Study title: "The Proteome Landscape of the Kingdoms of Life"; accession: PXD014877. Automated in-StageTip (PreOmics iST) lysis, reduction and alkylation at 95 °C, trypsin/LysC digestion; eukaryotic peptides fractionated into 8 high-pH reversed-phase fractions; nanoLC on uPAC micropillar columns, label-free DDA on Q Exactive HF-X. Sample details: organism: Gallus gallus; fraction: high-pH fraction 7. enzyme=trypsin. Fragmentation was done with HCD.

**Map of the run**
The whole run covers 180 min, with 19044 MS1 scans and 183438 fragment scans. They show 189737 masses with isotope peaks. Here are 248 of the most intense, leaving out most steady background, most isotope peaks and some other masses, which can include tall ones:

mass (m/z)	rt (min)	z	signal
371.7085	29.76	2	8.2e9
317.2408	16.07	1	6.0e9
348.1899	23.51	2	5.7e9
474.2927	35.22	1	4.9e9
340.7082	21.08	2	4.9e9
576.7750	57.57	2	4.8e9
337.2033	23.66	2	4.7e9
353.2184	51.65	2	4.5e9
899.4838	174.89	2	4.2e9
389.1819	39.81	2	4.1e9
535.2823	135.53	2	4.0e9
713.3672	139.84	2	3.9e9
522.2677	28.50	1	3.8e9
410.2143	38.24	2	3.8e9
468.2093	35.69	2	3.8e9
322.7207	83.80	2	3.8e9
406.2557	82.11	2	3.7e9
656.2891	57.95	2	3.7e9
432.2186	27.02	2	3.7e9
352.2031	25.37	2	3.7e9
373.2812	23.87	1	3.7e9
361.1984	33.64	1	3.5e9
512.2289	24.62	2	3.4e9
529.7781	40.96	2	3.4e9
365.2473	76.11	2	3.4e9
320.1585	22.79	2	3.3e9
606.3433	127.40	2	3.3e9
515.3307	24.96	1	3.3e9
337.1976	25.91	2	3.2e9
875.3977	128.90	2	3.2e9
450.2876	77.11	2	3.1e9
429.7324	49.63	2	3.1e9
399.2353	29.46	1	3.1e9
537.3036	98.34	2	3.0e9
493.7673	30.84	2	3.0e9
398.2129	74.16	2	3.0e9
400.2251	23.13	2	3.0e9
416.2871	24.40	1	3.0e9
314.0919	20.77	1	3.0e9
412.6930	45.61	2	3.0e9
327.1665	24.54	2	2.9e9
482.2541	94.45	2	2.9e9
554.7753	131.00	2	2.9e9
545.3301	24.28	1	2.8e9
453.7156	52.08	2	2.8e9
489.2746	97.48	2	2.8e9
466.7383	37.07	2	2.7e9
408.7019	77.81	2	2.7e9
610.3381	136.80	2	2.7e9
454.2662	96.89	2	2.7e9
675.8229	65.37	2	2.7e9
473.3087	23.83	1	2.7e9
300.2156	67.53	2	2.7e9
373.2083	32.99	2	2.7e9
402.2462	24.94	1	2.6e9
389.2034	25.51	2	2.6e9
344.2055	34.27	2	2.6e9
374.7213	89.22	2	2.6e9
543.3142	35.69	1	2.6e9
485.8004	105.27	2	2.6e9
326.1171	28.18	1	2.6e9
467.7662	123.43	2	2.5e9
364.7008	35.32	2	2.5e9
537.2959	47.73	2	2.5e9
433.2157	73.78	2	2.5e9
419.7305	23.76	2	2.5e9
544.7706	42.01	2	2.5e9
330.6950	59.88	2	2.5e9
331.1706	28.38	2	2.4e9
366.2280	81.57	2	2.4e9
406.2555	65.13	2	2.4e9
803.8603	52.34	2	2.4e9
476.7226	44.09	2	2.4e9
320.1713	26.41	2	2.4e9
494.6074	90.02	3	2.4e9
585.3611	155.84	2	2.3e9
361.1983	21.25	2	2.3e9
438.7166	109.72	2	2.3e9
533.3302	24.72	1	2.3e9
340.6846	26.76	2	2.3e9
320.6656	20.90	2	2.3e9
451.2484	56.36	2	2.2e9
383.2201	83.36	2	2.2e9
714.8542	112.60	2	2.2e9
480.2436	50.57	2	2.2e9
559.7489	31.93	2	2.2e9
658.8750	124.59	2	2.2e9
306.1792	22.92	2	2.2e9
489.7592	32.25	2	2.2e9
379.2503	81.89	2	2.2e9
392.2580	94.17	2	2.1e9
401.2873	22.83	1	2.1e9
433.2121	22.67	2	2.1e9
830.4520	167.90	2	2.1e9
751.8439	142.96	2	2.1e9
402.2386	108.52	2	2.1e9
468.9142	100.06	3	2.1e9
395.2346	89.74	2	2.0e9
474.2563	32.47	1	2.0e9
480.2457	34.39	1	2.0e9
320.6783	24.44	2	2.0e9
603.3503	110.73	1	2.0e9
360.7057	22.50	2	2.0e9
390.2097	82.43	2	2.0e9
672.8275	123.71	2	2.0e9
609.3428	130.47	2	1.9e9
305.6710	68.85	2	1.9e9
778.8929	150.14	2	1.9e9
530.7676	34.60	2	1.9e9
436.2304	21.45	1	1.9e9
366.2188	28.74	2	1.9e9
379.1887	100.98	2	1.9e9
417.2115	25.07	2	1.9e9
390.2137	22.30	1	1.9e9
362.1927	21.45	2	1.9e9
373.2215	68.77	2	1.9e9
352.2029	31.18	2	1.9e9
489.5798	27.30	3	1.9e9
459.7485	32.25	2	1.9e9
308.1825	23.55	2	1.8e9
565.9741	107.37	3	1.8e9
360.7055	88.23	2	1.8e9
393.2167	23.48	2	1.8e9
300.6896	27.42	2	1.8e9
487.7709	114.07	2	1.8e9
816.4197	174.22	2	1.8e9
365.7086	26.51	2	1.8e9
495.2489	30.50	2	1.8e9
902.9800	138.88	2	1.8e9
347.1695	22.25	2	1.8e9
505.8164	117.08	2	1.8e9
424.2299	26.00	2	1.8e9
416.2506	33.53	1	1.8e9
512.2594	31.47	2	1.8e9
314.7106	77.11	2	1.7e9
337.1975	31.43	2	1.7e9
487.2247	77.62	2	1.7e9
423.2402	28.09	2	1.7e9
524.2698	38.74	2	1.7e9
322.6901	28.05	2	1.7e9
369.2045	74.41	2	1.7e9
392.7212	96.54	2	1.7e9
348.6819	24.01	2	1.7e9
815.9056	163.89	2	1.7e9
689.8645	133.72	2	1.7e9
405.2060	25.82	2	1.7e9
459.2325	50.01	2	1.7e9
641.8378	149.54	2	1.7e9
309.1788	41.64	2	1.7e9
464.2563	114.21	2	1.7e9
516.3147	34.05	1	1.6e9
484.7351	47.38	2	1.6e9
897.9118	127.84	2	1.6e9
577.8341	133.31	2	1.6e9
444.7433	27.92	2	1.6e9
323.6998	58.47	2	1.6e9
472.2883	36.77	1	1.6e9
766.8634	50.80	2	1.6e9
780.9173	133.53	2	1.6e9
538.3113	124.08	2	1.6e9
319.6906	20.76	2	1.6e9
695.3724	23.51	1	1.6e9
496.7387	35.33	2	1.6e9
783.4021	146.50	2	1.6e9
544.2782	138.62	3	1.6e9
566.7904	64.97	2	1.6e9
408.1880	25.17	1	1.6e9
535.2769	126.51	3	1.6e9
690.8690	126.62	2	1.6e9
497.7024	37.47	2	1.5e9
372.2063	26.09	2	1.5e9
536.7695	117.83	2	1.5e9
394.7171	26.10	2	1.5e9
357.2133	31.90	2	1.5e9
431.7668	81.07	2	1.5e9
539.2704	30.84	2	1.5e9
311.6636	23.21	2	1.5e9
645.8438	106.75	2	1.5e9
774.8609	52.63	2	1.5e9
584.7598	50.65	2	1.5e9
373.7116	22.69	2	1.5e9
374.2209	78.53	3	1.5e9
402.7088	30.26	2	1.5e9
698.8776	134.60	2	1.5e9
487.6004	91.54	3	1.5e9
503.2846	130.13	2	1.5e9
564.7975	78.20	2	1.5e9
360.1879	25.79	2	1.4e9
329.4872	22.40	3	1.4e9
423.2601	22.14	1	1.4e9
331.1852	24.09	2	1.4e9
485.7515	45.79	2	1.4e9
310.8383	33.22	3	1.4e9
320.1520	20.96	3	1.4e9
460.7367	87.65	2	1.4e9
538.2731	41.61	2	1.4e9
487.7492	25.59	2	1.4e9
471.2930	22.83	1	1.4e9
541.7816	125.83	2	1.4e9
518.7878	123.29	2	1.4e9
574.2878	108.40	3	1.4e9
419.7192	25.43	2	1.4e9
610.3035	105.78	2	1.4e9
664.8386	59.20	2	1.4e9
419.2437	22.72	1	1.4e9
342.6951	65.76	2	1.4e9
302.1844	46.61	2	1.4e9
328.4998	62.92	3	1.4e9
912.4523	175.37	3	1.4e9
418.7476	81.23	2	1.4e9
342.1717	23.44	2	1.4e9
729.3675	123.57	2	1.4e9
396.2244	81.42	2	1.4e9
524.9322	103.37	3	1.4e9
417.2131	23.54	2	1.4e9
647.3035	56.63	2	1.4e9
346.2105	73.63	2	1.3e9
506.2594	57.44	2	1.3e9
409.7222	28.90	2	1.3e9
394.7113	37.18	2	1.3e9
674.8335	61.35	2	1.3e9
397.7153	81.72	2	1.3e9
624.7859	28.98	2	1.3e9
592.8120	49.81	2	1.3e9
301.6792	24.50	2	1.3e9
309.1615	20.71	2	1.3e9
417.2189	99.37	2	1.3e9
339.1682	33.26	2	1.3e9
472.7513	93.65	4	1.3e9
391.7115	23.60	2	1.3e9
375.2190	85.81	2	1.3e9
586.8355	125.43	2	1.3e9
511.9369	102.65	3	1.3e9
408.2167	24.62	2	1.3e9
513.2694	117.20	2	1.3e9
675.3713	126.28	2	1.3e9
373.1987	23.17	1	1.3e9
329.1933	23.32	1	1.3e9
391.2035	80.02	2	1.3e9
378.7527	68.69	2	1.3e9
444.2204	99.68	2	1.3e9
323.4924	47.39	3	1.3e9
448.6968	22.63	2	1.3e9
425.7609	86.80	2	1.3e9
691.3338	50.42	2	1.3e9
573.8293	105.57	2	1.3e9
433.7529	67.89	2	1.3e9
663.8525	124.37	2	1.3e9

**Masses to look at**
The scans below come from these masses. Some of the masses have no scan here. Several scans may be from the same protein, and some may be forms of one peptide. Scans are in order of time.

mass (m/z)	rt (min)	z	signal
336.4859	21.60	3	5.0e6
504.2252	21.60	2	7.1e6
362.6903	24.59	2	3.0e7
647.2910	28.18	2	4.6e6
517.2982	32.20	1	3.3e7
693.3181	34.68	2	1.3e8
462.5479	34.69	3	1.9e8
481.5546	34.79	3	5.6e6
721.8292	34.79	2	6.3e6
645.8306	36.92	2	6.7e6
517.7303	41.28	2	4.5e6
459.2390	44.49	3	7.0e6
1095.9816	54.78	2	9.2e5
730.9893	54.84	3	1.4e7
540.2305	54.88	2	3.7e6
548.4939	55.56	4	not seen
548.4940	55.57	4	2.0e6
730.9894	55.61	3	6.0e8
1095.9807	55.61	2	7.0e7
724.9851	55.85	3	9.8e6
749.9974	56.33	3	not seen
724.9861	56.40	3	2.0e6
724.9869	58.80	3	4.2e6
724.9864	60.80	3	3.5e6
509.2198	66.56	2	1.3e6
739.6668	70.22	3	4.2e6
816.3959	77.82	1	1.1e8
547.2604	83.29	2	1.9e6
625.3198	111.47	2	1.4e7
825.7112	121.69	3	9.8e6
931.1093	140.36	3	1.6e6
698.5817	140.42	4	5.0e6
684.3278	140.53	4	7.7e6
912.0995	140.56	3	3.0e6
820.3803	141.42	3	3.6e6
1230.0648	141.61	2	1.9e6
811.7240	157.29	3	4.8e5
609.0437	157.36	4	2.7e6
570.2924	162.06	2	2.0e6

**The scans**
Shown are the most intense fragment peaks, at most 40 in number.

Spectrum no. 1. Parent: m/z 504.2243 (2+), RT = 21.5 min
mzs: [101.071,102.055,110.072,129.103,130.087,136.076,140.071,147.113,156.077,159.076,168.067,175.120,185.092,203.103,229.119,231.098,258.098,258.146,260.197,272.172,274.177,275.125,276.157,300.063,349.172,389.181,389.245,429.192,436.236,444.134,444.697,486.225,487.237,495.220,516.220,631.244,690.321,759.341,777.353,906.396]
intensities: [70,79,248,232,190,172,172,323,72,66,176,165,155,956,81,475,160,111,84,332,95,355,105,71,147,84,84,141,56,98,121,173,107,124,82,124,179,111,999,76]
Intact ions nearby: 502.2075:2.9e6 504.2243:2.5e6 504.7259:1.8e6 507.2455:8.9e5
Matched peaks:
Imm-E 102.055
Imm-H 110.072
y1-H2O 129.103
y1-NH3 130.087
y1 147.113
a2 203.103
b2 231.098
y3 349.172
y7^2 389.181
internal SGFH 429.192
y8-H2O^2 444.697
precursor-H2O^2 495.220
y6 690.321
y7-H2O 759.341
y7 777.353
y8 906.396
First choice: TESGFHSDK
Reliability: 0.99
From: CDC42 effector protein 2 (CDC42EP2, A0A8V0X4L7)

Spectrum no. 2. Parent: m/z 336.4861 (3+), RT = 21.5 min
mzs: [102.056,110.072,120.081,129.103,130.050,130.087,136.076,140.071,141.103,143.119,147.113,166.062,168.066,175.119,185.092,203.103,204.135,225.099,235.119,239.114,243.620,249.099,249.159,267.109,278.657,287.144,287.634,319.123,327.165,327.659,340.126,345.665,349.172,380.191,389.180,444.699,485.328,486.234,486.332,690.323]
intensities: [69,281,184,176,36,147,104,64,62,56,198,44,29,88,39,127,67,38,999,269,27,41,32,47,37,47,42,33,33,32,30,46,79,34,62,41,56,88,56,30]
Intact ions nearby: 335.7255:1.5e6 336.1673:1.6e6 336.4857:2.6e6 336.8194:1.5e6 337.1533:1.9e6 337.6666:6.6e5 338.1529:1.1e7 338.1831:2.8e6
Same neutral mass as scan 1, in a different charge state and at about the same time. Recurring here: scan 1's y1, y3, y6 and y7^2.
Matched peaks:
Imm-E 102.056
Imm-H 110.072
Imm-F 120.081
y1-H2O 129.103
y1-NH3 130.087
y1 147.113
a2 203.103
y4^2 243.620
internal HSD 340.126
y6^2 345.665
y3 349.172
y7^2 389.180
y8-H2O^2 444.699
y4 486.234
y6 690.323
First choice: TESGFHSDK
Reliability: 0.99
From: CDC42 effector protein 2 (CDC42EP2, A0A8V0X4L7)

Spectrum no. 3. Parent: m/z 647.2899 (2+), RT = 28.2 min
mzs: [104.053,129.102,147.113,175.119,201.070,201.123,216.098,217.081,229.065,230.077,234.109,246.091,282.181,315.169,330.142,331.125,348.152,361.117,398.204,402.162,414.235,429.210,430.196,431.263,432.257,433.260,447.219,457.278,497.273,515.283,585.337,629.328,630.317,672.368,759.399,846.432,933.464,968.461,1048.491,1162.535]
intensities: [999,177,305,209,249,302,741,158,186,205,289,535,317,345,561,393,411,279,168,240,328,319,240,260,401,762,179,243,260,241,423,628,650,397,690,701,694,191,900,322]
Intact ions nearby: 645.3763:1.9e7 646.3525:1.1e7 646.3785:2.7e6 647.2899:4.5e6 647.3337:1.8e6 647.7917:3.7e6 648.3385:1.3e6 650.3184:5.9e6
Matched peaks:
Imm-M 104.053
y1-H2O 129.102
y1 147.113
internal SGA 216.098
b2-NH3 229.065
internal ND 230.077
b2 246.091
b3 361.117
y5 457.278
y7 585.337
y8 672.368
y9 759.399
y10 846.432
y11 933.464
y12 1048.491
y13 1162.535
First choice: MNDSSSSGAGGPVK
Reliability: 0.99
From: small monomeric GTPase (RAB8B, A0A8V0ZXW3)

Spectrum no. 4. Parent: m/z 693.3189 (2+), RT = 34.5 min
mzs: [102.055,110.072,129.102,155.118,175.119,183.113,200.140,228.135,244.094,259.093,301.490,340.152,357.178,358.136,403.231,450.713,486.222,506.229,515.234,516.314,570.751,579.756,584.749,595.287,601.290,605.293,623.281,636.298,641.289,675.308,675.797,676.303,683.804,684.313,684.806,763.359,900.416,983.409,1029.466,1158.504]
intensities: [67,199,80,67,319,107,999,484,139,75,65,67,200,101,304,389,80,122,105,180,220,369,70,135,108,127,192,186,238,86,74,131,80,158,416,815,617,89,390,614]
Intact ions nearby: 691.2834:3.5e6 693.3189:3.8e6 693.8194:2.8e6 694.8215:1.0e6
Matched peaks:
Imm-E 102.055
Imm-H 110.072
y1 175.119
a2 200.140
b2 228.135
internal EE 259.093
b3-NH3 340.152
b3 357.178
y3 403.231
y8^2 450.713
b4 486.222
y9-H2O^2 506.229
y9^2 515.234
y10-H2O^2 570.751
y10^2 579.756
a5 595.287
y5 605.293
b5 623.281
y11^2 636.298
b6-H2O 676.303
precursor-H2O^2 684.313
precursor-NH3^2 684.806
y7 763.359
y8 900.416
b9 983.409
y9 1029.466
y10 1158.504
First choice: NIEEHASSDVER
Reliability: 0.99
From: small monomeric GTPase (RAB8B, A0A8V0ZXW3)

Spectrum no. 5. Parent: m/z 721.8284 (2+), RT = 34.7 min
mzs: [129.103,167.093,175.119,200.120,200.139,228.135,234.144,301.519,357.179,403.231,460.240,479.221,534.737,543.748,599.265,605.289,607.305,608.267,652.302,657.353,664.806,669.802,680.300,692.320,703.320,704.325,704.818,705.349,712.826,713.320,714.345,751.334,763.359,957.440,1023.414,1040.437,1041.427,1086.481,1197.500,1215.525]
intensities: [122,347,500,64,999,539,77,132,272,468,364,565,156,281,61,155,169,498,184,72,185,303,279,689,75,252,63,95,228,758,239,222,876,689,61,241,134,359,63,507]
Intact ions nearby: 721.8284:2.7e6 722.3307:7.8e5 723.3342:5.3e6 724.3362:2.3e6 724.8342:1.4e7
Compared with scan 4, the neutral mass is about 57.02 Da heavier. Shared peaks include that scan's b2, b3, y1, y3, y5 and y7. Shifted by that mass, divided by the ion's charge: that scan's b5 to 680.300, b9 to 1040.437, y8 to 957.440, y8^2 to 479.221, y9 to 1086.481.
Matched peaks:
y1 175.119
a2 200.139
b2 228.135
b3 357.179
y3 403.231
y8^2 479.221
y9-H2O^2 534.737
y9^2 543.748
y10-H2O^2 599.265
y5 605.289
y10^2 608.267
a5 652.302
y11^2 664.806
b5 680.300
y6 692.320
precursor-H2O^2 712.826
precursor-NH3^2 713.320
b6 751.334
y7 763.359
y8 957.440
b9 1040.437
y9 1086.481
y10 1215.525
First choice: NIEEH[Carbamidomethyl]ASSDVER
Reliability: 0.90
From: small monomeric GTPase (RAB8B, A0A8V0ZXW3)

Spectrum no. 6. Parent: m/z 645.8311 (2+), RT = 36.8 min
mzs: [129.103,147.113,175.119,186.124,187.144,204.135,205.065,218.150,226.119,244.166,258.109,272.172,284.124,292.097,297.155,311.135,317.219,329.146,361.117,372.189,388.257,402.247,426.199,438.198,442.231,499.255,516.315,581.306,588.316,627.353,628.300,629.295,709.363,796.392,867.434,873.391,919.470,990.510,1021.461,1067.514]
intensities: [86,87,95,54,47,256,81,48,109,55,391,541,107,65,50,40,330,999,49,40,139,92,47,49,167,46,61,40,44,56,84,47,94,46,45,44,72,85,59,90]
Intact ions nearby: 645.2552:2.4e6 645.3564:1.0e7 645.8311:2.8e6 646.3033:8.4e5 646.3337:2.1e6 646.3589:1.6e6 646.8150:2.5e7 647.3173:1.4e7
Matched peaks:
y1-H2O 129.103
y1 147.113
y2 218.150
b2-NH3 284.124
b3 372.189
b4-NH3 426.199
y11^2 588.316
y9 919.470
y10 990.510
First choice: DK[Carbamidomethyl]AAETADTIAK
Reliability: 0.40
Other candidates: something unlisted (confidence 0.60)
From: Receptor expression-enhancing protein (REEP5, A0A8V0XXE8), if the peptide is right

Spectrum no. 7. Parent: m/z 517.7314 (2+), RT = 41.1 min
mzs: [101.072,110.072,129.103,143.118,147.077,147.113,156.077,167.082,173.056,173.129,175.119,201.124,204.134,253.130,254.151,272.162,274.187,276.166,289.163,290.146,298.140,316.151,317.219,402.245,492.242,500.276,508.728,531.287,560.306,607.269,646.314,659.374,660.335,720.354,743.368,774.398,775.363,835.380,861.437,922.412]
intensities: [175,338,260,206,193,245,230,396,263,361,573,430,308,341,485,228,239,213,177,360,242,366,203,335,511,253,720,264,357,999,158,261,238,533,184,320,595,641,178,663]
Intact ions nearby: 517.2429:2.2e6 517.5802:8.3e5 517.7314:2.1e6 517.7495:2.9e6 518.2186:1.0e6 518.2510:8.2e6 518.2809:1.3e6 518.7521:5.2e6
Matched peaks:
a1 101.072
y1 175.119
y2 289.163
y3 402.245
precursor-H2O^2 508.728
y4 531.287
y5 660.335
y6 775.363
First choice: QMDEELNR
Reliability: 0.99
From: Deoxynucleotidyltransferase terminal-interacting protein 1 (DNTTIP1, A0A8V0YU04)

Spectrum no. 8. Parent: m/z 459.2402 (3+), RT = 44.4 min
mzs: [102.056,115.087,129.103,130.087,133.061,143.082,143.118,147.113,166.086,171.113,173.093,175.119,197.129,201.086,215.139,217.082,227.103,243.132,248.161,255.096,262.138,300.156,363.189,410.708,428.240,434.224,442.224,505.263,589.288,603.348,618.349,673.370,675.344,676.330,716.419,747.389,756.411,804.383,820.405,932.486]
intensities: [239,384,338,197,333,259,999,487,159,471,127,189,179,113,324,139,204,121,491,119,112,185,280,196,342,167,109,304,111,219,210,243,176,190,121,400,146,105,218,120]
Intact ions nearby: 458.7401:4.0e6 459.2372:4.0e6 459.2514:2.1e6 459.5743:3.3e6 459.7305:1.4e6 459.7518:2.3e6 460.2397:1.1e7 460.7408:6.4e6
Matched peaks:
Imm-E 102.056
a2 115.087
y1-H2O 129.103
y1-NH3 130.087
b2 143.082
y1 147.113
y5 603.348
y6 716.419
First choice: AAETADTIAK[Carbamidomethyl]EAK
Reliability: 0.35
Other candidates: something unlisted (confidence 0.65)
From: Receptor expression-enhancing protein (REEP5, A0A8V0XXE8), if the peptide is right

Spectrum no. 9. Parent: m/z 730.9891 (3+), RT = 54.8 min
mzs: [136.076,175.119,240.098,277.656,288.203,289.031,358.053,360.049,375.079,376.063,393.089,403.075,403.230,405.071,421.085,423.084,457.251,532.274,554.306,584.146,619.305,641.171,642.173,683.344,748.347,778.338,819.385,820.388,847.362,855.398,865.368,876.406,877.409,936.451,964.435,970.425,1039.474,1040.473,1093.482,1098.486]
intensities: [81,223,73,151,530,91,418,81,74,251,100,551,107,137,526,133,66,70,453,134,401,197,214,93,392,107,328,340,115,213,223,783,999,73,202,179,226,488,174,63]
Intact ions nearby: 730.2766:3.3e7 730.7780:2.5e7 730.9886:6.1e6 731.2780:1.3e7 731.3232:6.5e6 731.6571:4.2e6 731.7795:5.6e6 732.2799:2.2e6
Matched peaks:
Imm-Y 136.076
y1 175.119
y5^2 277.656
y4 457.251
y5 554.306
y6 683.344
b6 778.338
b7-H2O 847.362
y8 855.398
b7 865.368
b8 964.435
y9 970.425
b9 1093.482
y10 1098.486
First choice: VREDYDSVEQDGDEPGPQR
Reliability: 0.99
From: RNA binding motif protein 8A (RBM8A, A0A8V1ADP2)

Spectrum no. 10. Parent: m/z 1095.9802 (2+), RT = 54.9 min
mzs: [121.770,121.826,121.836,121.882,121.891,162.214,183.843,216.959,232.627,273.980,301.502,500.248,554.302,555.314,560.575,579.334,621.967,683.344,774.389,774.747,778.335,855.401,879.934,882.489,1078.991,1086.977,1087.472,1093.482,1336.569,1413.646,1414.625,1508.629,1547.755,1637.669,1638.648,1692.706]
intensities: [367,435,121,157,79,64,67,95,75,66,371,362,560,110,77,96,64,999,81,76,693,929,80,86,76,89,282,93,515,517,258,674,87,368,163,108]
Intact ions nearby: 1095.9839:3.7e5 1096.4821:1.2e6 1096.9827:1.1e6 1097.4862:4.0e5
Same neutral mass as scan 9, at another charge and at about the same time. Shared peaks include that scan's b6, b9, y5, y6 and y8.
Matched peaks:
b4 500.248
y5 554.302
y6 683.344
b6 778.335
y8 855.401
precursor-H2O^2 1086.977
precursor-NH3^2 1087.472
b9 1093.482
b11 1336.569
y13 1413.646
b13 1508.629
b14 1637.669
First choice: VREDYDSVEQDGDEPGPQR
Reliability: 0.90
From: RNA binding motif protein 8A (RBM8A, A0A8V1ADP2)

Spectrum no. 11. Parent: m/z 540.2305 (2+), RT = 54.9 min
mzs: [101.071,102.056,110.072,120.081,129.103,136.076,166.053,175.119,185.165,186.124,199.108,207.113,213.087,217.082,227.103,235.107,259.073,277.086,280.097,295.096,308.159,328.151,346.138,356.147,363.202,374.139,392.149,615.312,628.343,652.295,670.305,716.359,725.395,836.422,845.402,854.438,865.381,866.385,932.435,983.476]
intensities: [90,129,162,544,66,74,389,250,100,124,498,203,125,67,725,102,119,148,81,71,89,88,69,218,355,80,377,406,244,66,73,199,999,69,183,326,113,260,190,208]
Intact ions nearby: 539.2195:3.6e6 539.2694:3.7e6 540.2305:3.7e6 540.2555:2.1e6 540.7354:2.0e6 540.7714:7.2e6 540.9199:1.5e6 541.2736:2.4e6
Matched peaks:
a1 101.071
Imm-E 102.056
y1 166.053
y2-H2O 277.086
y2 295.096
y3-CH4SO 328.151
y3-H2O 374.139
y3 392.149
b6-H2O 670.305
First choice: QETDLTPEM[Oxidation]
Reliability: 0.65
Other candidates: something unlisted (confidence 0.35)
From: Phenylalanine--tRNA ligase alpha subunit (FARSA, Q5ZJQ2), if the peptide is right

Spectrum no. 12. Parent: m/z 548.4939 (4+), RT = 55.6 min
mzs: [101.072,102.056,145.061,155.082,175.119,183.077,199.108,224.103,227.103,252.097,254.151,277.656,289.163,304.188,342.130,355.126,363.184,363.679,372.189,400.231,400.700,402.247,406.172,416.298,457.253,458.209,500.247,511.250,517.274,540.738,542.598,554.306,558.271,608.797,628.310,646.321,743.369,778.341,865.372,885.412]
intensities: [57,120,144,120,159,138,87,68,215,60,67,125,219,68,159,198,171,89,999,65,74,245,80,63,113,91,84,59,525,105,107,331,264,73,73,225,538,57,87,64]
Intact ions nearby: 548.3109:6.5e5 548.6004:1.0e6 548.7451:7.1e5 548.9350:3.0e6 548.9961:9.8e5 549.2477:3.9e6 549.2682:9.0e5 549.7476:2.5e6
Same neutral mass as scan 10, at another charge. The peaks in common include scan 10's b4, b6 and y5.
Matched peaks:
Imm-Q 101.072
Imm-E 102.056
y1 175.119
y5^2 277.656
y3 400.231
y4 457.253
b4 500.247
y10-H2O^2 540.738
y5 554.306
b6 778.341
b7 865.372
First choice: VREDYDSVEQDGDEPGPQR
Reliability: 0.90
From: RNA binding motif protein 8A (RBM8A, A0A8V1ADP2)

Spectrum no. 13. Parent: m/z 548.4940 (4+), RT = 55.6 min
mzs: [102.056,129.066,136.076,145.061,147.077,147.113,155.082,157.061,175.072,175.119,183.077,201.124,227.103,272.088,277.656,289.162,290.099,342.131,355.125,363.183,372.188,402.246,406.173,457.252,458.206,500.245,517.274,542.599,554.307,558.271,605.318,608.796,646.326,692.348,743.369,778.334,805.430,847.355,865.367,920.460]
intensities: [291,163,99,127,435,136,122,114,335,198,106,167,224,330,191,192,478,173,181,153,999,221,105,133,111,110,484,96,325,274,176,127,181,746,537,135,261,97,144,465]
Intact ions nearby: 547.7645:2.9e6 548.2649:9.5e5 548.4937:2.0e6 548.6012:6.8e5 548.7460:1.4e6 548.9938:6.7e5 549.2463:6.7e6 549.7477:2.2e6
Same precursor as scan 12 and at about the same time. Shared peaks include that scan's b4, b6, b7, y1, y4, y5 and y5^2.
Matched peaks:
Imm-E 102.056
Imm-Y 136.076
y1 175.119
y5^2 277.656
y4 457.252
b4 500.245
y5 554.307
b6 778.334
b7-H2O 847.355
b7 865.367
First choice: VREDYDSVEQDGDEPGPQR
Reliability: 0.90
From: RNA binding motif protein 8A (RBM8A, A0A8V1ADP2)
Probably co-isolated: SSDLSTDIEK (2+, m/z 547.76): y1 147.113, b2 175.072, b3 290.099, y5 605.318, y6 692.348, y7 805.430, y8 920.460

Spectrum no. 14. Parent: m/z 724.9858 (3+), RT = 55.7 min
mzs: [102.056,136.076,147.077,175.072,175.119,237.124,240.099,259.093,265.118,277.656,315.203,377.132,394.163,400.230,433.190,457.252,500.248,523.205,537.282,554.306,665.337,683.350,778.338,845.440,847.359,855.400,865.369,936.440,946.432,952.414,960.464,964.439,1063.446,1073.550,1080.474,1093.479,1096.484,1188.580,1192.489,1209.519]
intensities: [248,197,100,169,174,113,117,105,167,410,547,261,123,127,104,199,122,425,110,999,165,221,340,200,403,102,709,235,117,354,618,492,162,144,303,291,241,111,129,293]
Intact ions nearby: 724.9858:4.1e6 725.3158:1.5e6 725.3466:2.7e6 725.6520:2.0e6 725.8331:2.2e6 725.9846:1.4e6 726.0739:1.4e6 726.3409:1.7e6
Against scan 9, the neutral mass is about 18.01 Da lighter. Recurring here: that scan's b8, b9, y1, y4, y5, y5^2, y6 and y8. Moved by the same mass: scan 9's y9 to 952.414, y10 to 1080.474.
Matched peaks:
Imm-E 102.056
Imm-Y 136.076
y1 175.119
y5^2 277.656
y3 400.230
b7^2 433.190
y4 457.252
b4 500.248
y5-NH3 537.282
y5 554.306
y6-H2O 665.337
y6 683.350
b6 778.338
b7-H2O 847.359
y8 855.400
b7 865.369
a8 936.440
b8-H2O 946.432
y9 952.414
b8 964.439
y10-NH3 1063.446
y10 1080.474
b9 1093.479
y11-NH3 1192.489
y11 1209.519
First choice: VREDYDSVEQD[Dehydrated]GDEPGPQR
Reliability: 0.85
Other candidates: something unlisted (confidence 0.15)
From: RNA binding motif protein 8A (RBM8A, A0A8V1ADP2)

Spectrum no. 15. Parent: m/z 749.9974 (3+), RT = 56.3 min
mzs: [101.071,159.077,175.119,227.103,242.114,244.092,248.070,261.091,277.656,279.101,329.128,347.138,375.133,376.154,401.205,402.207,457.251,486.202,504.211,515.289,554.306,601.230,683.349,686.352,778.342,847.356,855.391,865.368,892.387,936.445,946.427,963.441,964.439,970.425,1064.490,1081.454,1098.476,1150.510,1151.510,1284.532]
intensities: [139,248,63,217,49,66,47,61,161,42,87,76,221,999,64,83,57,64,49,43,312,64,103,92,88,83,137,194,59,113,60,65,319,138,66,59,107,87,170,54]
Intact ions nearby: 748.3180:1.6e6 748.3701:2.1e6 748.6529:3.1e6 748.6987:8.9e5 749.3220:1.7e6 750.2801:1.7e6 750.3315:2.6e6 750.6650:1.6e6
Relative to scan 13, the neutral mass is about 57.02 Da heavier. Shared peaks include scan 13's b6, b7, y1, y4, y5 and y5^2.
Matched peaks:
Imm-Q 101.071
y1 175.119
b4-NH3^2 242.114
y5^2 277.656
y4 457.251
y5 554.306
y6 683.349
b6 778.342
b7-H2O 847.356
y8 855.391
b7 865.368
a8 936.445
b8-H2O 946.427
b8 964.439
y9 970.425
y10-NH3 1081.454
y10 1098.476
b9 1150.510
y11 1284.532
First choice: VREDYDSVE[Carbamidomethyl]QDGDEPGPQR
Reliability: 0.90
From: RNA binding motif protein 8A (RBM8A, A0A8V1ADP2)

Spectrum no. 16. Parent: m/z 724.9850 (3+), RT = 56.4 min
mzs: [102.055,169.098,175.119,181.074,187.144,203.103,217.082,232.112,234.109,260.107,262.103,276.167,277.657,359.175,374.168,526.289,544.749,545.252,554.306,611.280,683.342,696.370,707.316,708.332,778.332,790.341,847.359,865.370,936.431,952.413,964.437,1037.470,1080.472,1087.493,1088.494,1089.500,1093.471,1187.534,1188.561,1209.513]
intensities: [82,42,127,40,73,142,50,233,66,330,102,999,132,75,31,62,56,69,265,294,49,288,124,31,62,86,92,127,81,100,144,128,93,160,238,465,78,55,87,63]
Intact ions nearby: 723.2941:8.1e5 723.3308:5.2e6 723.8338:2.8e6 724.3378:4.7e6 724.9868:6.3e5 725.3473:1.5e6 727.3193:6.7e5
Matched peaks:
Imm-E 102.055
y1 175.119
y5^2 277.657
y5 554.306
b10^2 611.280
y6 683.342
b6 778.332
b7-H2O 847.359
b7 865.370
y9 952.413
b8 964.437
y10 1080.472
b9 1093.471
y11 1209.513
First choice: VREDYDSVEQD[Dehydrated]GDEPGPQR
Reliability: 0.20
Other candidates: VREDYDSVEQDGD[Dehydrated]EPGPQR (confidence 0.20); something unlisted (confidence 0.60)
From: RNA binding motif protein 8A (RBM8A, A0A8V1ADP2), if the peptide is right

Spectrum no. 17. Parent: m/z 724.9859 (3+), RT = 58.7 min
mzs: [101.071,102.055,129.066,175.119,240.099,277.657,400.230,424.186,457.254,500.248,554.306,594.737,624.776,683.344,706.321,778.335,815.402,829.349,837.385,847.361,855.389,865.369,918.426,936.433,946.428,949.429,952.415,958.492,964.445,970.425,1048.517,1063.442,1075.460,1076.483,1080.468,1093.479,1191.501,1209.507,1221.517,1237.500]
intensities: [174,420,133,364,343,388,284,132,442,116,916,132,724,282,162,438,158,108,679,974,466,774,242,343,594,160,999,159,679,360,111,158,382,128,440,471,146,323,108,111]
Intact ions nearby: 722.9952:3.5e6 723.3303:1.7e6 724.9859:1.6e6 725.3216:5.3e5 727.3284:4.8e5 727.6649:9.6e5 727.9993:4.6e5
Same precursor as scan 14, but 3 min later. A modification may sit on another residue here, which would move the fragments between the two sites. Recurring here: scan 14's y3, y4, y5, y5^2, y6, y9, y10 and y11.
Matched peaks:
Imm-Q 101.071
Imm-E 102.055
y1 175.119
y5^2 277.657
y3 400.230
b7-H2O^2 424.186
y4 457.254
b4 500.248
y5 554.306
y6 683.344
b6 778.335
y8 837.385
b7-H2O 847.361
b7 865.369
b8-H2O 946.428
y9 952.415
b8 964.445
y10-NH3 1063.442
b9-H2O 1075.460
y10 1080.468
b9 1093.479
y11-H2O 1191.501
y11 1209.507
First choice: VREDYDSVEQDGD[Dehydrated]EPGPQR
Reliability: 0.55
Other candidates: VREDYDSVEQD[Dehydrated]GDEPGPQR (confidence 0.30); something unlisted (confidence 0.15)
From: RNA binding motif protein 8A (RBM8A, A0A8V1ADP2)

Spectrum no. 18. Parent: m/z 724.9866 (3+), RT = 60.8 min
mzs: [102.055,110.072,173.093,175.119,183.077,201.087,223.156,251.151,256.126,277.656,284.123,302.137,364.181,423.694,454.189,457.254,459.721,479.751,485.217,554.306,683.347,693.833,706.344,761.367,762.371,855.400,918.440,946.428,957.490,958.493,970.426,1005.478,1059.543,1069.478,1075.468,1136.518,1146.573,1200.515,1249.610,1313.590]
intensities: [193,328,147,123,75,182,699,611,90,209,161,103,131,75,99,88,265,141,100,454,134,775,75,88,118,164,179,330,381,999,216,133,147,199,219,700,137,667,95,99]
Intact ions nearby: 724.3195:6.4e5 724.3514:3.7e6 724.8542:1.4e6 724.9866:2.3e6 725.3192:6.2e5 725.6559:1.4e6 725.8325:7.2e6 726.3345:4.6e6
Matched peaks:
Imm-E 102.055
y1 175.119
y5^2 277.656
y4 457.254
y5 554.306
y6 683.347
y8 855.400
a8 918.440
b8 946.428
y9 970.426
b9 1075.468
First choice: VRED[Dehydrated]YDSVEQDGDEPGPQR
Reliability: 0.15
Other candidates: VREDYD[Dehydrated]SVEQDGDEPGPQR (confidence 0.15); VREDYDS[Dehydrated]VEQDGDEPGPQR (confidence 0.05); something unlisted (confidence 0.65)
From: RNA binding motif protein 8A (RBM8A, A0A8V1ADP2), if the peptide is right

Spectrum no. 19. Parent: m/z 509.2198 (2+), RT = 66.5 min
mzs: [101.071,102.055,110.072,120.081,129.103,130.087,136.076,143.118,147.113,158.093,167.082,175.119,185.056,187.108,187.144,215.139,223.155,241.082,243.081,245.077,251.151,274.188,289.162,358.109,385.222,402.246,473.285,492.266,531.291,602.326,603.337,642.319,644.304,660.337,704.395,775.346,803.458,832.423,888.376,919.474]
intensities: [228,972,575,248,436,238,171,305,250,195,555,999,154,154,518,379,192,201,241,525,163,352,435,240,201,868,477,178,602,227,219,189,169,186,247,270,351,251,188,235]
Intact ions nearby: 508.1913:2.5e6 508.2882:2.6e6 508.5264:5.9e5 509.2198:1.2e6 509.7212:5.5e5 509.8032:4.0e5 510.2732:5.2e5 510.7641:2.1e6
Against scan 7, the neutral mass is about 17.02 Da lighter. The peaks in common include that scan's y1, y2, y3, y4 and y5.
Matched peaks:
Imm-Q 101.071
Imm-E 102.055
y1-NH3 158.093
y1 175.119
b2 243.081
y2 289.162
b3 358.109
y3-NH3 385.222
y3 402.246
y4 531.291
y5-H2O 642.319
y5 660.337
First choice: [Gln->pyro-Glu]-QMDEELNR
Reliability: 0.99
From: Deoxynucleotidyltransferase terminal-interacting protein 1 (DNTTIP1, A0A8V0YU04)

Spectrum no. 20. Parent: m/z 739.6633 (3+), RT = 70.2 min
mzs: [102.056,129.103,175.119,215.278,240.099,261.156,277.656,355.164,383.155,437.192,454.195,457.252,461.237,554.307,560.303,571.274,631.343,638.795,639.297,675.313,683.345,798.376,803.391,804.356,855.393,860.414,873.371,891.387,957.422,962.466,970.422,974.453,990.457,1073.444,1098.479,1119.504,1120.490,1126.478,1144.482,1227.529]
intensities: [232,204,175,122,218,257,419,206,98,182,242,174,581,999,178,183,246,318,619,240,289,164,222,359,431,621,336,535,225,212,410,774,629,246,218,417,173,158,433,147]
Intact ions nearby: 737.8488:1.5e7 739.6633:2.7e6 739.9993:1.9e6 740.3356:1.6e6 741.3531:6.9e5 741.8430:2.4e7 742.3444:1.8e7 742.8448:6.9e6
Compared with scan 13, this peptide measures about 26.02 Da heavier. The peaks in common include that scan's y1, y4, y5 and y5^2. Moved by the same mass: that scan's b6 to 804.356, b7 to 891.387.
Matched peaks:
Imm-E 102.056
y1 175.119
y5^2 277.656
b7-H2O^2 437.192
y4 457.252
y5 554.307
y6 683.345
y7 798.376
b6 804.356
y8 855.393
b7-H2O 873.371
b7 891.387
a8 962.466
y9 970.422
b8 990.457
y10 1098.479
b9 1119.504
y11 1227.529
First choice: [Delta:H(2)C(2)]-VREDYDSVEQDGDEPGPQR
Reliability: 0.75
Other candidates: something unlisted (confidence 0.25)
From: RNA binding motif protein 8A (RBM8A, A0A8V1ADP2), if the peptide is right

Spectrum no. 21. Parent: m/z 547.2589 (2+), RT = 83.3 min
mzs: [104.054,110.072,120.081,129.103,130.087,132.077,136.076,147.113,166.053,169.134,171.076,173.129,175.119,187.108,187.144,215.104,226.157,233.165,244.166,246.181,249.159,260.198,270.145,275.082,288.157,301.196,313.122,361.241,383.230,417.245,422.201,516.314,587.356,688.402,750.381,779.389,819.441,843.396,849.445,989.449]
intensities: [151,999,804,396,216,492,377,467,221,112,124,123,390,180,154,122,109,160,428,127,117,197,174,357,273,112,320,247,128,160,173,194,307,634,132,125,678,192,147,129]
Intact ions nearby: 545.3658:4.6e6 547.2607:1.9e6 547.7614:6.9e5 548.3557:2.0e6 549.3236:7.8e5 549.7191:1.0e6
Matched peaks:
Imm-M 104.054
y1 175.119
b2 275.082
y3 417.245
y4 516.314
y5 587.356
y6 688.402
y7 819.441
First choice: NC[Carbamidomethyl]MTAVLER
Reliability: 0.99
From: Receptor expression-enhancing protein (REEP5, A0A8V0XXE8)

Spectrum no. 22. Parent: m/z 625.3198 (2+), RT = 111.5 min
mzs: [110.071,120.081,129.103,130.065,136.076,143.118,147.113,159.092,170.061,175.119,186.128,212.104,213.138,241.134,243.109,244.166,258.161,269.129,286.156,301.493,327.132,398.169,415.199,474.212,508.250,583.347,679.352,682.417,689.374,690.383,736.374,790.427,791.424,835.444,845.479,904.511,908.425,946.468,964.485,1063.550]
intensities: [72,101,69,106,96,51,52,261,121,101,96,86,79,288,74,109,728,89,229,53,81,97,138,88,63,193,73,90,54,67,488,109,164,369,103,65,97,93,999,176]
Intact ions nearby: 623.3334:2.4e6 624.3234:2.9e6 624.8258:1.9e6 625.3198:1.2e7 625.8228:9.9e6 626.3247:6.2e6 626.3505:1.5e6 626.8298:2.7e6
Matched peaks:
Imm-F 120.081
Imm-W 159.092
y1 175.119
a2 258.161
b2 286.156
b3 415.199
y6 679.352
y7 736.374
y8 835.444
y9-H2O 946.468
y9 964.485
y10 1063.550
First choice: WVEVGNSGVFR
Reliability: 0.99
From: Phenylalanine--tRNA ligase alpha subunit (FARSA, Q5ZJQ2)

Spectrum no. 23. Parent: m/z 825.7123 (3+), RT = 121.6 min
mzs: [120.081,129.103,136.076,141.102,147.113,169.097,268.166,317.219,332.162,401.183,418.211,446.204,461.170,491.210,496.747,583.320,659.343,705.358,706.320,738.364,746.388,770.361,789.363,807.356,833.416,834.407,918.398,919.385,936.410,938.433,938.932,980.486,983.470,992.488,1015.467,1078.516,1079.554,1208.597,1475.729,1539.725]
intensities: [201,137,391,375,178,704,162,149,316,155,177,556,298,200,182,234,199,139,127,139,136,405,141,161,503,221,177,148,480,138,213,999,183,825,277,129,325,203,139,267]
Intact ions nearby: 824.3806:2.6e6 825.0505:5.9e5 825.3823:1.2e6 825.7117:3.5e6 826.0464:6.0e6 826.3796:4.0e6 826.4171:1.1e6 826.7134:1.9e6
Matched peaks:
Imm-F 120.081
y1-H2O 129.103
Imm-Y 136.076
a2 141.102
y1 147.113
b2 169.097
y3 317.219
b3 332.162
a4 418.211
b4 446.204
internal EPSM[Oxidation] 461.170
y5 583.320
b6 706.320
y13-CH4SO^2 738.364
y6 746.388
y13^2 770.361
b7-H2O 789.363
y7 833.416
b8-H2O 918.398
b8-NH3 919.385
b8 936.410
y8 980.486
y17-CH4SO^2 983.470
y17^2 1015.467
y9 1079.554
y10 1208.597
y13-CH4SO 1475.729
y13 1539.725
First choice: PAYNPYTEPSM[Oxidation]EVFSYHEGLK
Reliability: 0.99
From: Phenylalanine--tRNA ligase alpha subunit (FARSA, Q5ZJQ2)

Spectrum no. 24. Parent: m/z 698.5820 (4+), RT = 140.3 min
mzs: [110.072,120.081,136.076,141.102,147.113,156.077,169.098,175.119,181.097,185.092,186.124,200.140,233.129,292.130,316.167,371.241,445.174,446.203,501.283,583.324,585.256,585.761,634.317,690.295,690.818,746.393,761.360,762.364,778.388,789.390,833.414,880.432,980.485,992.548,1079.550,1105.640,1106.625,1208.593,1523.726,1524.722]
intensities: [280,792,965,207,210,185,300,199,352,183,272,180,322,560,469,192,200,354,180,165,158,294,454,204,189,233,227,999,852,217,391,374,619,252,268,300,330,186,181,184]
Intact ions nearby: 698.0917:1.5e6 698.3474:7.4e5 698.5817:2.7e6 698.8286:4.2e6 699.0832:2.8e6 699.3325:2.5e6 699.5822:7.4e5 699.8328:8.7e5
Matched peaks:
Imm-H 110.072
Imm-F 120.081
Imm-Y 136.076
internal PA-CO 141.102
y1 147.113
internal PA 169.098
internal PS 185.092
b2-NH3 316.167
internal EPSM 445.174
internal PAYN 446.203
b4 501.283
y5 583.324
y6 746.393
b6-NH3 761.360
y13^2 762.364
b6 778.388
y7 833.414
y8 980.485
y9 1079.550
y10 1208.593
y13 1523.726
y13 iso1 1524.722
First choice: FK[Carbamidomethyl]PAYNPYTEPSMEVFSYHEGLK
Reliability: 0.35
Other candidates: something unlisted (confidence 0.65)
From: Phenylalanine--tRNA ligase alpha subunit (FARSA, Q5ZJQ2), if the peptide is right

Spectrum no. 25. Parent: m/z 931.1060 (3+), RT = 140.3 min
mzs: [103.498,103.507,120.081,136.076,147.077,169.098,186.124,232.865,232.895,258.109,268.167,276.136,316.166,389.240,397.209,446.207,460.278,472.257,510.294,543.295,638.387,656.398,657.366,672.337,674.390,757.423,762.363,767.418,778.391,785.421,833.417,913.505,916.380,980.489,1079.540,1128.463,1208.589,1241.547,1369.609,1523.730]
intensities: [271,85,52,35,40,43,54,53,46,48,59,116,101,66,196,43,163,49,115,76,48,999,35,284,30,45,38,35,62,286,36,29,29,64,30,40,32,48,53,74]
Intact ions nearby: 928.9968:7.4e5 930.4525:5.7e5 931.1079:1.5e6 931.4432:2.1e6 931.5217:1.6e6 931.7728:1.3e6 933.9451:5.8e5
Matched peaks:
Imm-F 120.081
Imm-Y 136.076
b2-NH3 316.166
y13^2 762.363
b6 778.391
y7 833.417
y8 980.489
y9 1079.540
y10 1208.589
y13 1523.730
First choice: FK[Carbamidomethyl]PAYNPYTEPSMEVFSYHEGLK
Reliability: 0.30
Other candidates: [Carbamidomethyl]-FKPAYNPYTEPSMEVFSYHEGLK (confidence 0.05); something unlisted (confidence 0.65)
From: Phenylalanine--tRNA ligase alpha subunit (FARSA, Q5ZJQ2), if the peptide is right

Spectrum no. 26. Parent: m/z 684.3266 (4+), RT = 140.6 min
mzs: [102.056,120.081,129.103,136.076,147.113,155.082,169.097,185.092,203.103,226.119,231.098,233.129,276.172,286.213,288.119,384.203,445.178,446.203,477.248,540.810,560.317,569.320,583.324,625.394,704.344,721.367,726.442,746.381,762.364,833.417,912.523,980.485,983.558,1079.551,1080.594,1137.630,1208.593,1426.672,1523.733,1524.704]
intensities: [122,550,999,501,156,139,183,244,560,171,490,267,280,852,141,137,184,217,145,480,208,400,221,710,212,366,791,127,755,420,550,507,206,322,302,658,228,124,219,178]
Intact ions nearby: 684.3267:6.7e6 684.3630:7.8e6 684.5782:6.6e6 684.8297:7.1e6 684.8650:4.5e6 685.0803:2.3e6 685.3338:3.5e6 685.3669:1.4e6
Relative to scan 23, this peptide measures about 259.16 Da heavier. The peaks in common include that scan's y1, y5, y6, y7, y8, y9 and y10.
Matched peaks:
Imm-E 102.056
Imm-F 120.081
y1-H2O 129.103
Imm-Y 136.076
y1 147.113
b2 276.172
internal EPSM 445.178
internal PAYN 446.203
y5 583.324
b6-NH3 704.344
b6 721.367
y6 746.381
y13^2 762.364
y7 833.417
y8 980.485
y9 1079.551
y10 1208.593
y12 1426.672
y13 1523.733
First choice: FKPAYNPYTEPSMEVFSYHEGLK
Reliability: 0.99
From: Phenylalanine--tRNA ligase alpha subunit (FARSA, Q5ZJQ2)

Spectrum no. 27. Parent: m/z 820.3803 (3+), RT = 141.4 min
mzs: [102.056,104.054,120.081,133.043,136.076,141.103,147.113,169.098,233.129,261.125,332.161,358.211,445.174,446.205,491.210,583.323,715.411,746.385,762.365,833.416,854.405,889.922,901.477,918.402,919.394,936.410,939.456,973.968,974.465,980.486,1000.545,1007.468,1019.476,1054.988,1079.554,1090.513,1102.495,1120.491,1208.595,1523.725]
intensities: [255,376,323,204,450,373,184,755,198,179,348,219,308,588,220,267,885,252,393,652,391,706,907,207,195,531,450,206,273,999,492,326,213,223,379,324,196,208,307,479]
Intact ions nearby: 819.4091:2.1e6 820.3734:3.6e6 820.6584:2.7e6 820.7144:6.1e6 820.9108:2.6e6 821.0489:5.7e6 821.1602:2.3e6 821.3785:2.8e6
Compared with scan 23, this peptide measures about 16.00 Da lighter. Shared peaks include that scan's b8, y1, y5, y6, y7, y8, y9 and y10. Shifted by that mass, divided by the ion's charge: scan 23's y13 to 1523.725, y13^2 to 762.365, y17^2 to 1007.468.
Matched peaks:
Imm-E 102.056
Imm-M 104.054
Imm-F 120.081
Imm-Y 136.076
a2 141.103
y1 147.113
b2 169.098
internal PY-CO 233.129
internal PY 261.125
b3 332.161
internal EPSM 445.174
b4 446.205
y5 583.323
y6 746.385
y13^2 762.365
y7 833.416
b8-H2O 918.402
b8-NH3 919.394
b8 936.410
y8 980.486
y17^2 1007.468
y9 1079.554
b10-H2O 1102.495
b10 1120.491
y10 1208.595
y13 1523.725
First choice: PAYNPYTEPSMEVFSYHEGLK
Reliability: 0.99
From: Phenylalanine--tRNA ligase alpha subunit (FARSA, Q5ZJQ2)

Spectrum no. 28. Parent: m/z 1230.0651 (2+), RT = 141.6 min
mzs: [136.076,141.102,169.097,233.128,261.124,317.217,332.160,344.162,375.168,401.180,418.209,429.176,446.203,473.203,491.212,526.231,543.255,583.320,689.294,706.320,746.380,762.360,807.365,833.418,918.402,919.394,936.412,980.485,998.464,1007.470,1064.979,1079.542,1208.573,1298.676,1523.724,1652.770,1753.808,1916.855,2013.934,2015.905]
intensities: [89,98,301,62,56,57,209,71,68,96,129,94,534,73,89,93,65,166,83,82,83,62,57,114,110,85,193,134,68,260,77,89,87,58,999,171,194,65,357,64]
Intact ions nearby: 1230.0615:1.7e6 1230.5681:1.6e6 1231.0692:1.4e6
The same neutral mass as scan 27, in a different charge state and at about the same time. The peaks in common include that scan's y5, y6, y7, y8, y9, y13, y13^2 and y17^2.
Matched peaks:
Imm-Y 136.076
a2 141.102
b2 169.097
internal PY-CO 233.128
internal PY 261.124
y3 317.217
b3 332.160
internal YNP 375.168
a4 418.209
b4-NH3 429.176
b4 446.203
internal PYTE 491.212
b5-NH3 526.231
b5 543.255
y5 583.320
b6-NH3 689.294
b6 706.320
y6 746.380
y13^2 762.360
b7 807.365
y7 833.418
b8-H2O 918.402
b8-NH3 919.394
b8 936.412
y8 980.485
y17-H2O^2 998.464
y17^2 1007.470
y9 1079.542
y13 1523.724
y14 1652.770
y15 1753.808
y16 1916.855
y17 2013.934
First choice: PAYNPYTEPSMEVFSYHEGLK
Reliability: 0.99
From: Phenylalanine--tRNA ligase alpha subunit (FARSA, Q5ZJQ2)

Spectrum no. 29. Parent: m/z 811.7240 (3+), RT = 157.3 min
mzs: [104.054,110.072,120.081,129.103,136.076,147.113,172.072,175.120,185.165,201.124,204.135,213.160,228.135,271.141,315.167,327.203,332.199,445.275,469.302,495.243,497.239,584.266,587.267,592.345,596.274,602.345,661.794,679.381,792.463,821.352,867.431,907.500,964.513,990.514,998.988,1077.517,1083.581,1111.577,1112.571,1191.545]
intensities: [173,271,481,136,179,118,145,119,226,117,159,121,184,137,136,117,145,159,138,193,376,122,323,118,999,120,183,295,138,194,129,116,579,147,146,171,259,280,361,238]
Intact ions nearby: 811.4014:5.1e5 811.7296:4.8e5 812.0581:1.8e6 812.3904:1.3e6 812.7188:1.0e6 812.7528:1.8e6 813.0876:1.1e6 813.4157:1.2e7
Matched peaks:
Imm-M 104.054
Imm-H 110.072
Imm-F 120.081
y1-H2O 129.103
y1 147.113
internal IS 201.124
y2 204.135
y3-NH3 315.167
y3 332.199
y4 445.275
b10^2 495.243
b12-H2O^2 587.267
y5 592.345
b12^2 596.274
b5 602.345
b13^2 661.794
y6 679.381
y7 792.463
b16^2 821.352
y8 907.500
y9 964.513
y10 1111.577
y10 iso1 1112.571
b12 1191.545
First choice: HTIHIGSGGESDMFGDISFLQGK
Reliability: 0.99
From: CDC42 effector protein 2 (CDC42EP2, A0A8V0X4L7)

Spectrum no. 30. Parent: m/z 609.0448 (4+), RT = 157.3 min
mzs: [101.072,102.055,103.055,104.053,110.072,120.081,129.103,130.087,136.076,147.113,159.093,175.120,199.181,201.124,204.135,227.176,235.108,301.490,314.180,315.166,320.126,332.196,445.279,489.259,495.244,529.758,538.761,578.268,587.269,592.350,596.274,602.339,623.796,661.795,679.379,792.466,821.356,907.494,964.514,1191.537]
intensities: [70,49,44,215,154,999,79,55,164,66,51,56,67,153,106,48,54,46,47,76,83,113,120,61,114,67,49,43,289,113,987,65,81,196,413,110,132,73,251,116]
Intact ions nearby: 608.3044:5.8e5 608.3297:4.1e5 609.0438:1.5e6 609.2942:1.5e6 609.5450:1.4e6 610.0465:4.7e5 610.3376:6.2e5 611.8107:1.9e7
Same neutral mass as scan 29, at another charge and at about the same time. Shared peaks include that scan's y2, y3, y4, y5, y6, y7, y8 and y9.
Matched peaks:
Imm-Q 101.072
Imm-E 102.055
Imm-M 104.053
Imm-H 110.072
Imm-F 120.081
y1-H2O 129.103
y1-NH3 130.087
y1 147.113
internal IS 201.124
y2 204.135
internal SF 235.108
y3-NH3 315.166
internal FGD 320.126
y3 332.196
y4 445.279
b4 489.259
b10^2 495.244
b11-H2O^2 529.758
b11^2 538.761
b12-H2O^2 587.269
y5 592.350
b12^2 596.274
b5 602.339
b13^2 661.795
y6 679.379
y7 792.466
b16^2 821.356
y8 907.494
y9 964.514
b12 1191.537
First choice: HTIHIGSGGESDMFGDISFLQGK
Reliability: 0.99
From: CDC42 effector protein 2 (CDC42EP2, A0A8V0X4L7)

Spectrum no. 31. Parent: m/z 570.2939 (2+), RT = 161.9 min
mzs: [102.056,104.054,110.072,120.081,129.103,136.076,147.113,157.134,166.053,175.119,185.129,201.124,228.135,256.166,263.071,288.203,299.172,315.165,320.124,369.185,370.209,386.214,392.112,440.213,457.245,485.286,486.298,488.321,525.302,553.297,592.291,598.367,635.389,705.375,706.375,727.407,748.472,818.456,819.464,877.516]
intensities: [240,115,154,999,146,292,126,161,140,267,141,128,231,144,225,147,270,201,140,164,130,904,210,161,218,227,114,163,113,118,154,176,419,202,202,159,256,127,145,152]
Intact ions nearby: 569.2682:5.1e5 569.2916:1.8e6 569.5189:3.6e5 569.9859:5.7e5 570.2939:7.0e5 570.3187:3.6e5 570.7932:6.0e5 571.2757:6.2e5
Matched peaks:
Imm-E 102.056
Imm-M 104.054
Imm-F 120.081
y1 175.119
b2 263.071
y2 288.203
b3 392.112
y4 488.321
y5 635.389
y6 748.472
y7 877.516
First choice: M[Oxidation]DELFSLLR
Reliability: 0.99
From: MIF4G domain containing (MIF4GD, R4GJG3)

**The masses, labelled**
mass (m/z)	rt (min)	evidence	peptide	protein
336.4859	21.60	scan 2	TESGFHSDK	CDC42EP2
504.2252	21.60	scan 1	TESGFHSDK	CDC42EP2
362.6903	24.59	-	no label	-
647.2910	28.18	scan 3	MNDSSSSGAGGPVK	RAB8B
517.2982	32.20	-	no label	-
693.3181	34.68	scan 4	NIEEHASSDVER	RAB8B
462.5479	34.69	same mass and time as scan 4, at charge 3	NIEEHASSDVER	RAB8B
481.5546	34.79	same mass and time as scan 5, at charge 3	NIEEH[Carbamidomethyl]ASSDVER	RAB8B
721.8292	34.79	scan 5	NIEEH[Carbamidomethyl]ASSDVER	RAB8B
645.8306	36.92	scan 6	DK[Carbamidomethyl]AAETADTIAK (only a guess)	REEP5, if the peptide is right
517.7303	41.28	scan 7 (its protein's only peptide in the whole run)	QMDEELNR	DNTTIP1 (rests on one peptide)
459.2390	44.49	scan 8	AAETADTIAK[Carbamidomethyl]EAK (only a guess)	REEP5, if the peptide is right
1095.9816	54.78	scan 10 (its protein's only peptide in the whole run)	VREDYDSVEQDGDEPGPQR	RBM8A (rests on one peptide)
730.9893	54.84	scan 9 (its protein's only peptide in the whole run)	VREDYDSVEQDGDEPGPQR	RBM8A (rests on one peptide)
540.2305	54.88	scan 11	QETDLTPEM[Oxidation] (uncertain)	FARSA, if the peptide is right
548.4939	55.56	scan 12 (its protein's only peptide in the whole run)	VREDYDSVEQDGDEPGPQR	RBM8A (rests on one peptide)
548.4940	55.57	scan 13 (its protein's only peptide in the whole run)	VREDYDSVEQDGDEPGPQR	RBM8A (rests on one peptide)
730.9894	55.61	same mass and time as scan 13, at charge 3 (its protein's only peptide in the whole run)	VREDYDSVEQDGDEPGPQR	RBM8A (rests on one peptide)
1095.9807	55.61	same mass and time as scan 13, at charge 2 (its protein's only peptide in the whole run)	VREDYDSVEQDGDEPGPQR	RBM8A (rests on one peptide)
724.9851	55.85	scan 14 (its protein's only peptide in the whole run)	VREDYDSVEQD[Dehydrated]GDEPGPQR	RBM8A (rests on one peptide)
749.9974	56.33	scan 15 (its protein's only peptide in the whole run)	VREDYDSVE[Carbamidomethyl]QDGDEPGPQR	RBM8A (rests on one peptide)
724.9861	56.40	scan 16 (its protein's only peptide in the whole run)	VREDYDSVEQD[Dehydrated]GDEPGPQR (only a guess)	RBM8A, if the peptide is right (rests on one peptide)
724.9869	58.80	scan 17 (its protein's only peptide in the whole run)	VREDYDSVEQDGD[Dehydrated]EPGPQR (site uncertain)	RBM8A (rests on one peptide)
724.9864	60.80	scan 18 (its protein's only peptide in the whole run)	VRED[Dehydrated]YDSVEQDGDEPGPQR (only a guess)	RBM8A, if the peptide is right (rests on one peptide)
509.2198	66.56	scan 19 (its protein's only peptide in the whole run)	[Gln->pyro-Glu]-QMDEELNR	DNTTIP1 (rests on one peptide)
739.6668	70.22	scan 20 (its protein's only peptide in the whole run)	[Delta:H(2)C(2)]-VREDYDSVEQDGDEPGPQR (uncertain)	RBM8A, if the peptide is right (rests on one peptide)
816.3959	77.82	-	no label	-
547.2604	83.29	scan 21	NC[Carbamidomethyl]MTAVLER	REEP5
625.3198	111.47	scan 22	WVEVGNSGVFR	FARSA
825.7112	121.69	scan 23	PAYNPYTEPSM[Oxidation]EVFSYHEGLK	FARSA
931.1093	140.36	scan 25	FK[Carbamidomethyl]PAYNPYTEPSMEVFSYHEGLK (only a guess)	FARSA, if the peptide is right
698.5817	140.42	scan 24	FK[Carbamidomethyl]PAYNPYTEPSMEVFSYHEGLK (only a guess)	FARSA, if the peptide is right
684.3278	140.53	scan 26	FKPAYNPYTEPSMEVFSYHEGLK	FARSA
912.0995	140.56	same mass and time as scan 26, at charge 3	FKPAYNPYTEPSMEVFSYHEGLK	FARSA
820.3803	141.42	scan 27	PAYNPYTEPSMEVFSYHEGLK	FARSA
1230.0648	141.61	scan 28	PAYNPYTEPSMEVFSYHEGLK	FARSA
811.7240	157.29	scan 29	HTIHIGSGGESDMFGDISFLQGK	CDC42EP2
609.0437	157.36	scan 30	HTIHIGSGGESDMFGDISFLQGK	CDC42EP2
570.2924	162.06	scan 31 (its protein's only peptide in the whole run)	M[Oxidation]DELFSLLR	MIF4GD (rests on one peptide)

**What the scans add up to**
- Scans 1, 2, 29 and 30: 2 peptides of CDC42 effector protein 2 (CDC42EP2, A0A8V0X4L7). These scans cover residues 39-61 and 68-76 of its 213 residues.
- Scans 3, 4 and 5: 2 peptides of small monomeric GTPase (RAB8B, A0A8V0ZXW3). These scans cover residues 142-153 and 214-227 of its 244 residues.
- Scans 22, 23, 26, 27 and 28: 3 peptides of Phenylalanine--tRNA ligase alpha subunit (FARSA, Q5ZJQ2). These scans cover residues 408-430 and 432-442 of its 443 residues. Scans 11, 24 and 25 may belong here too.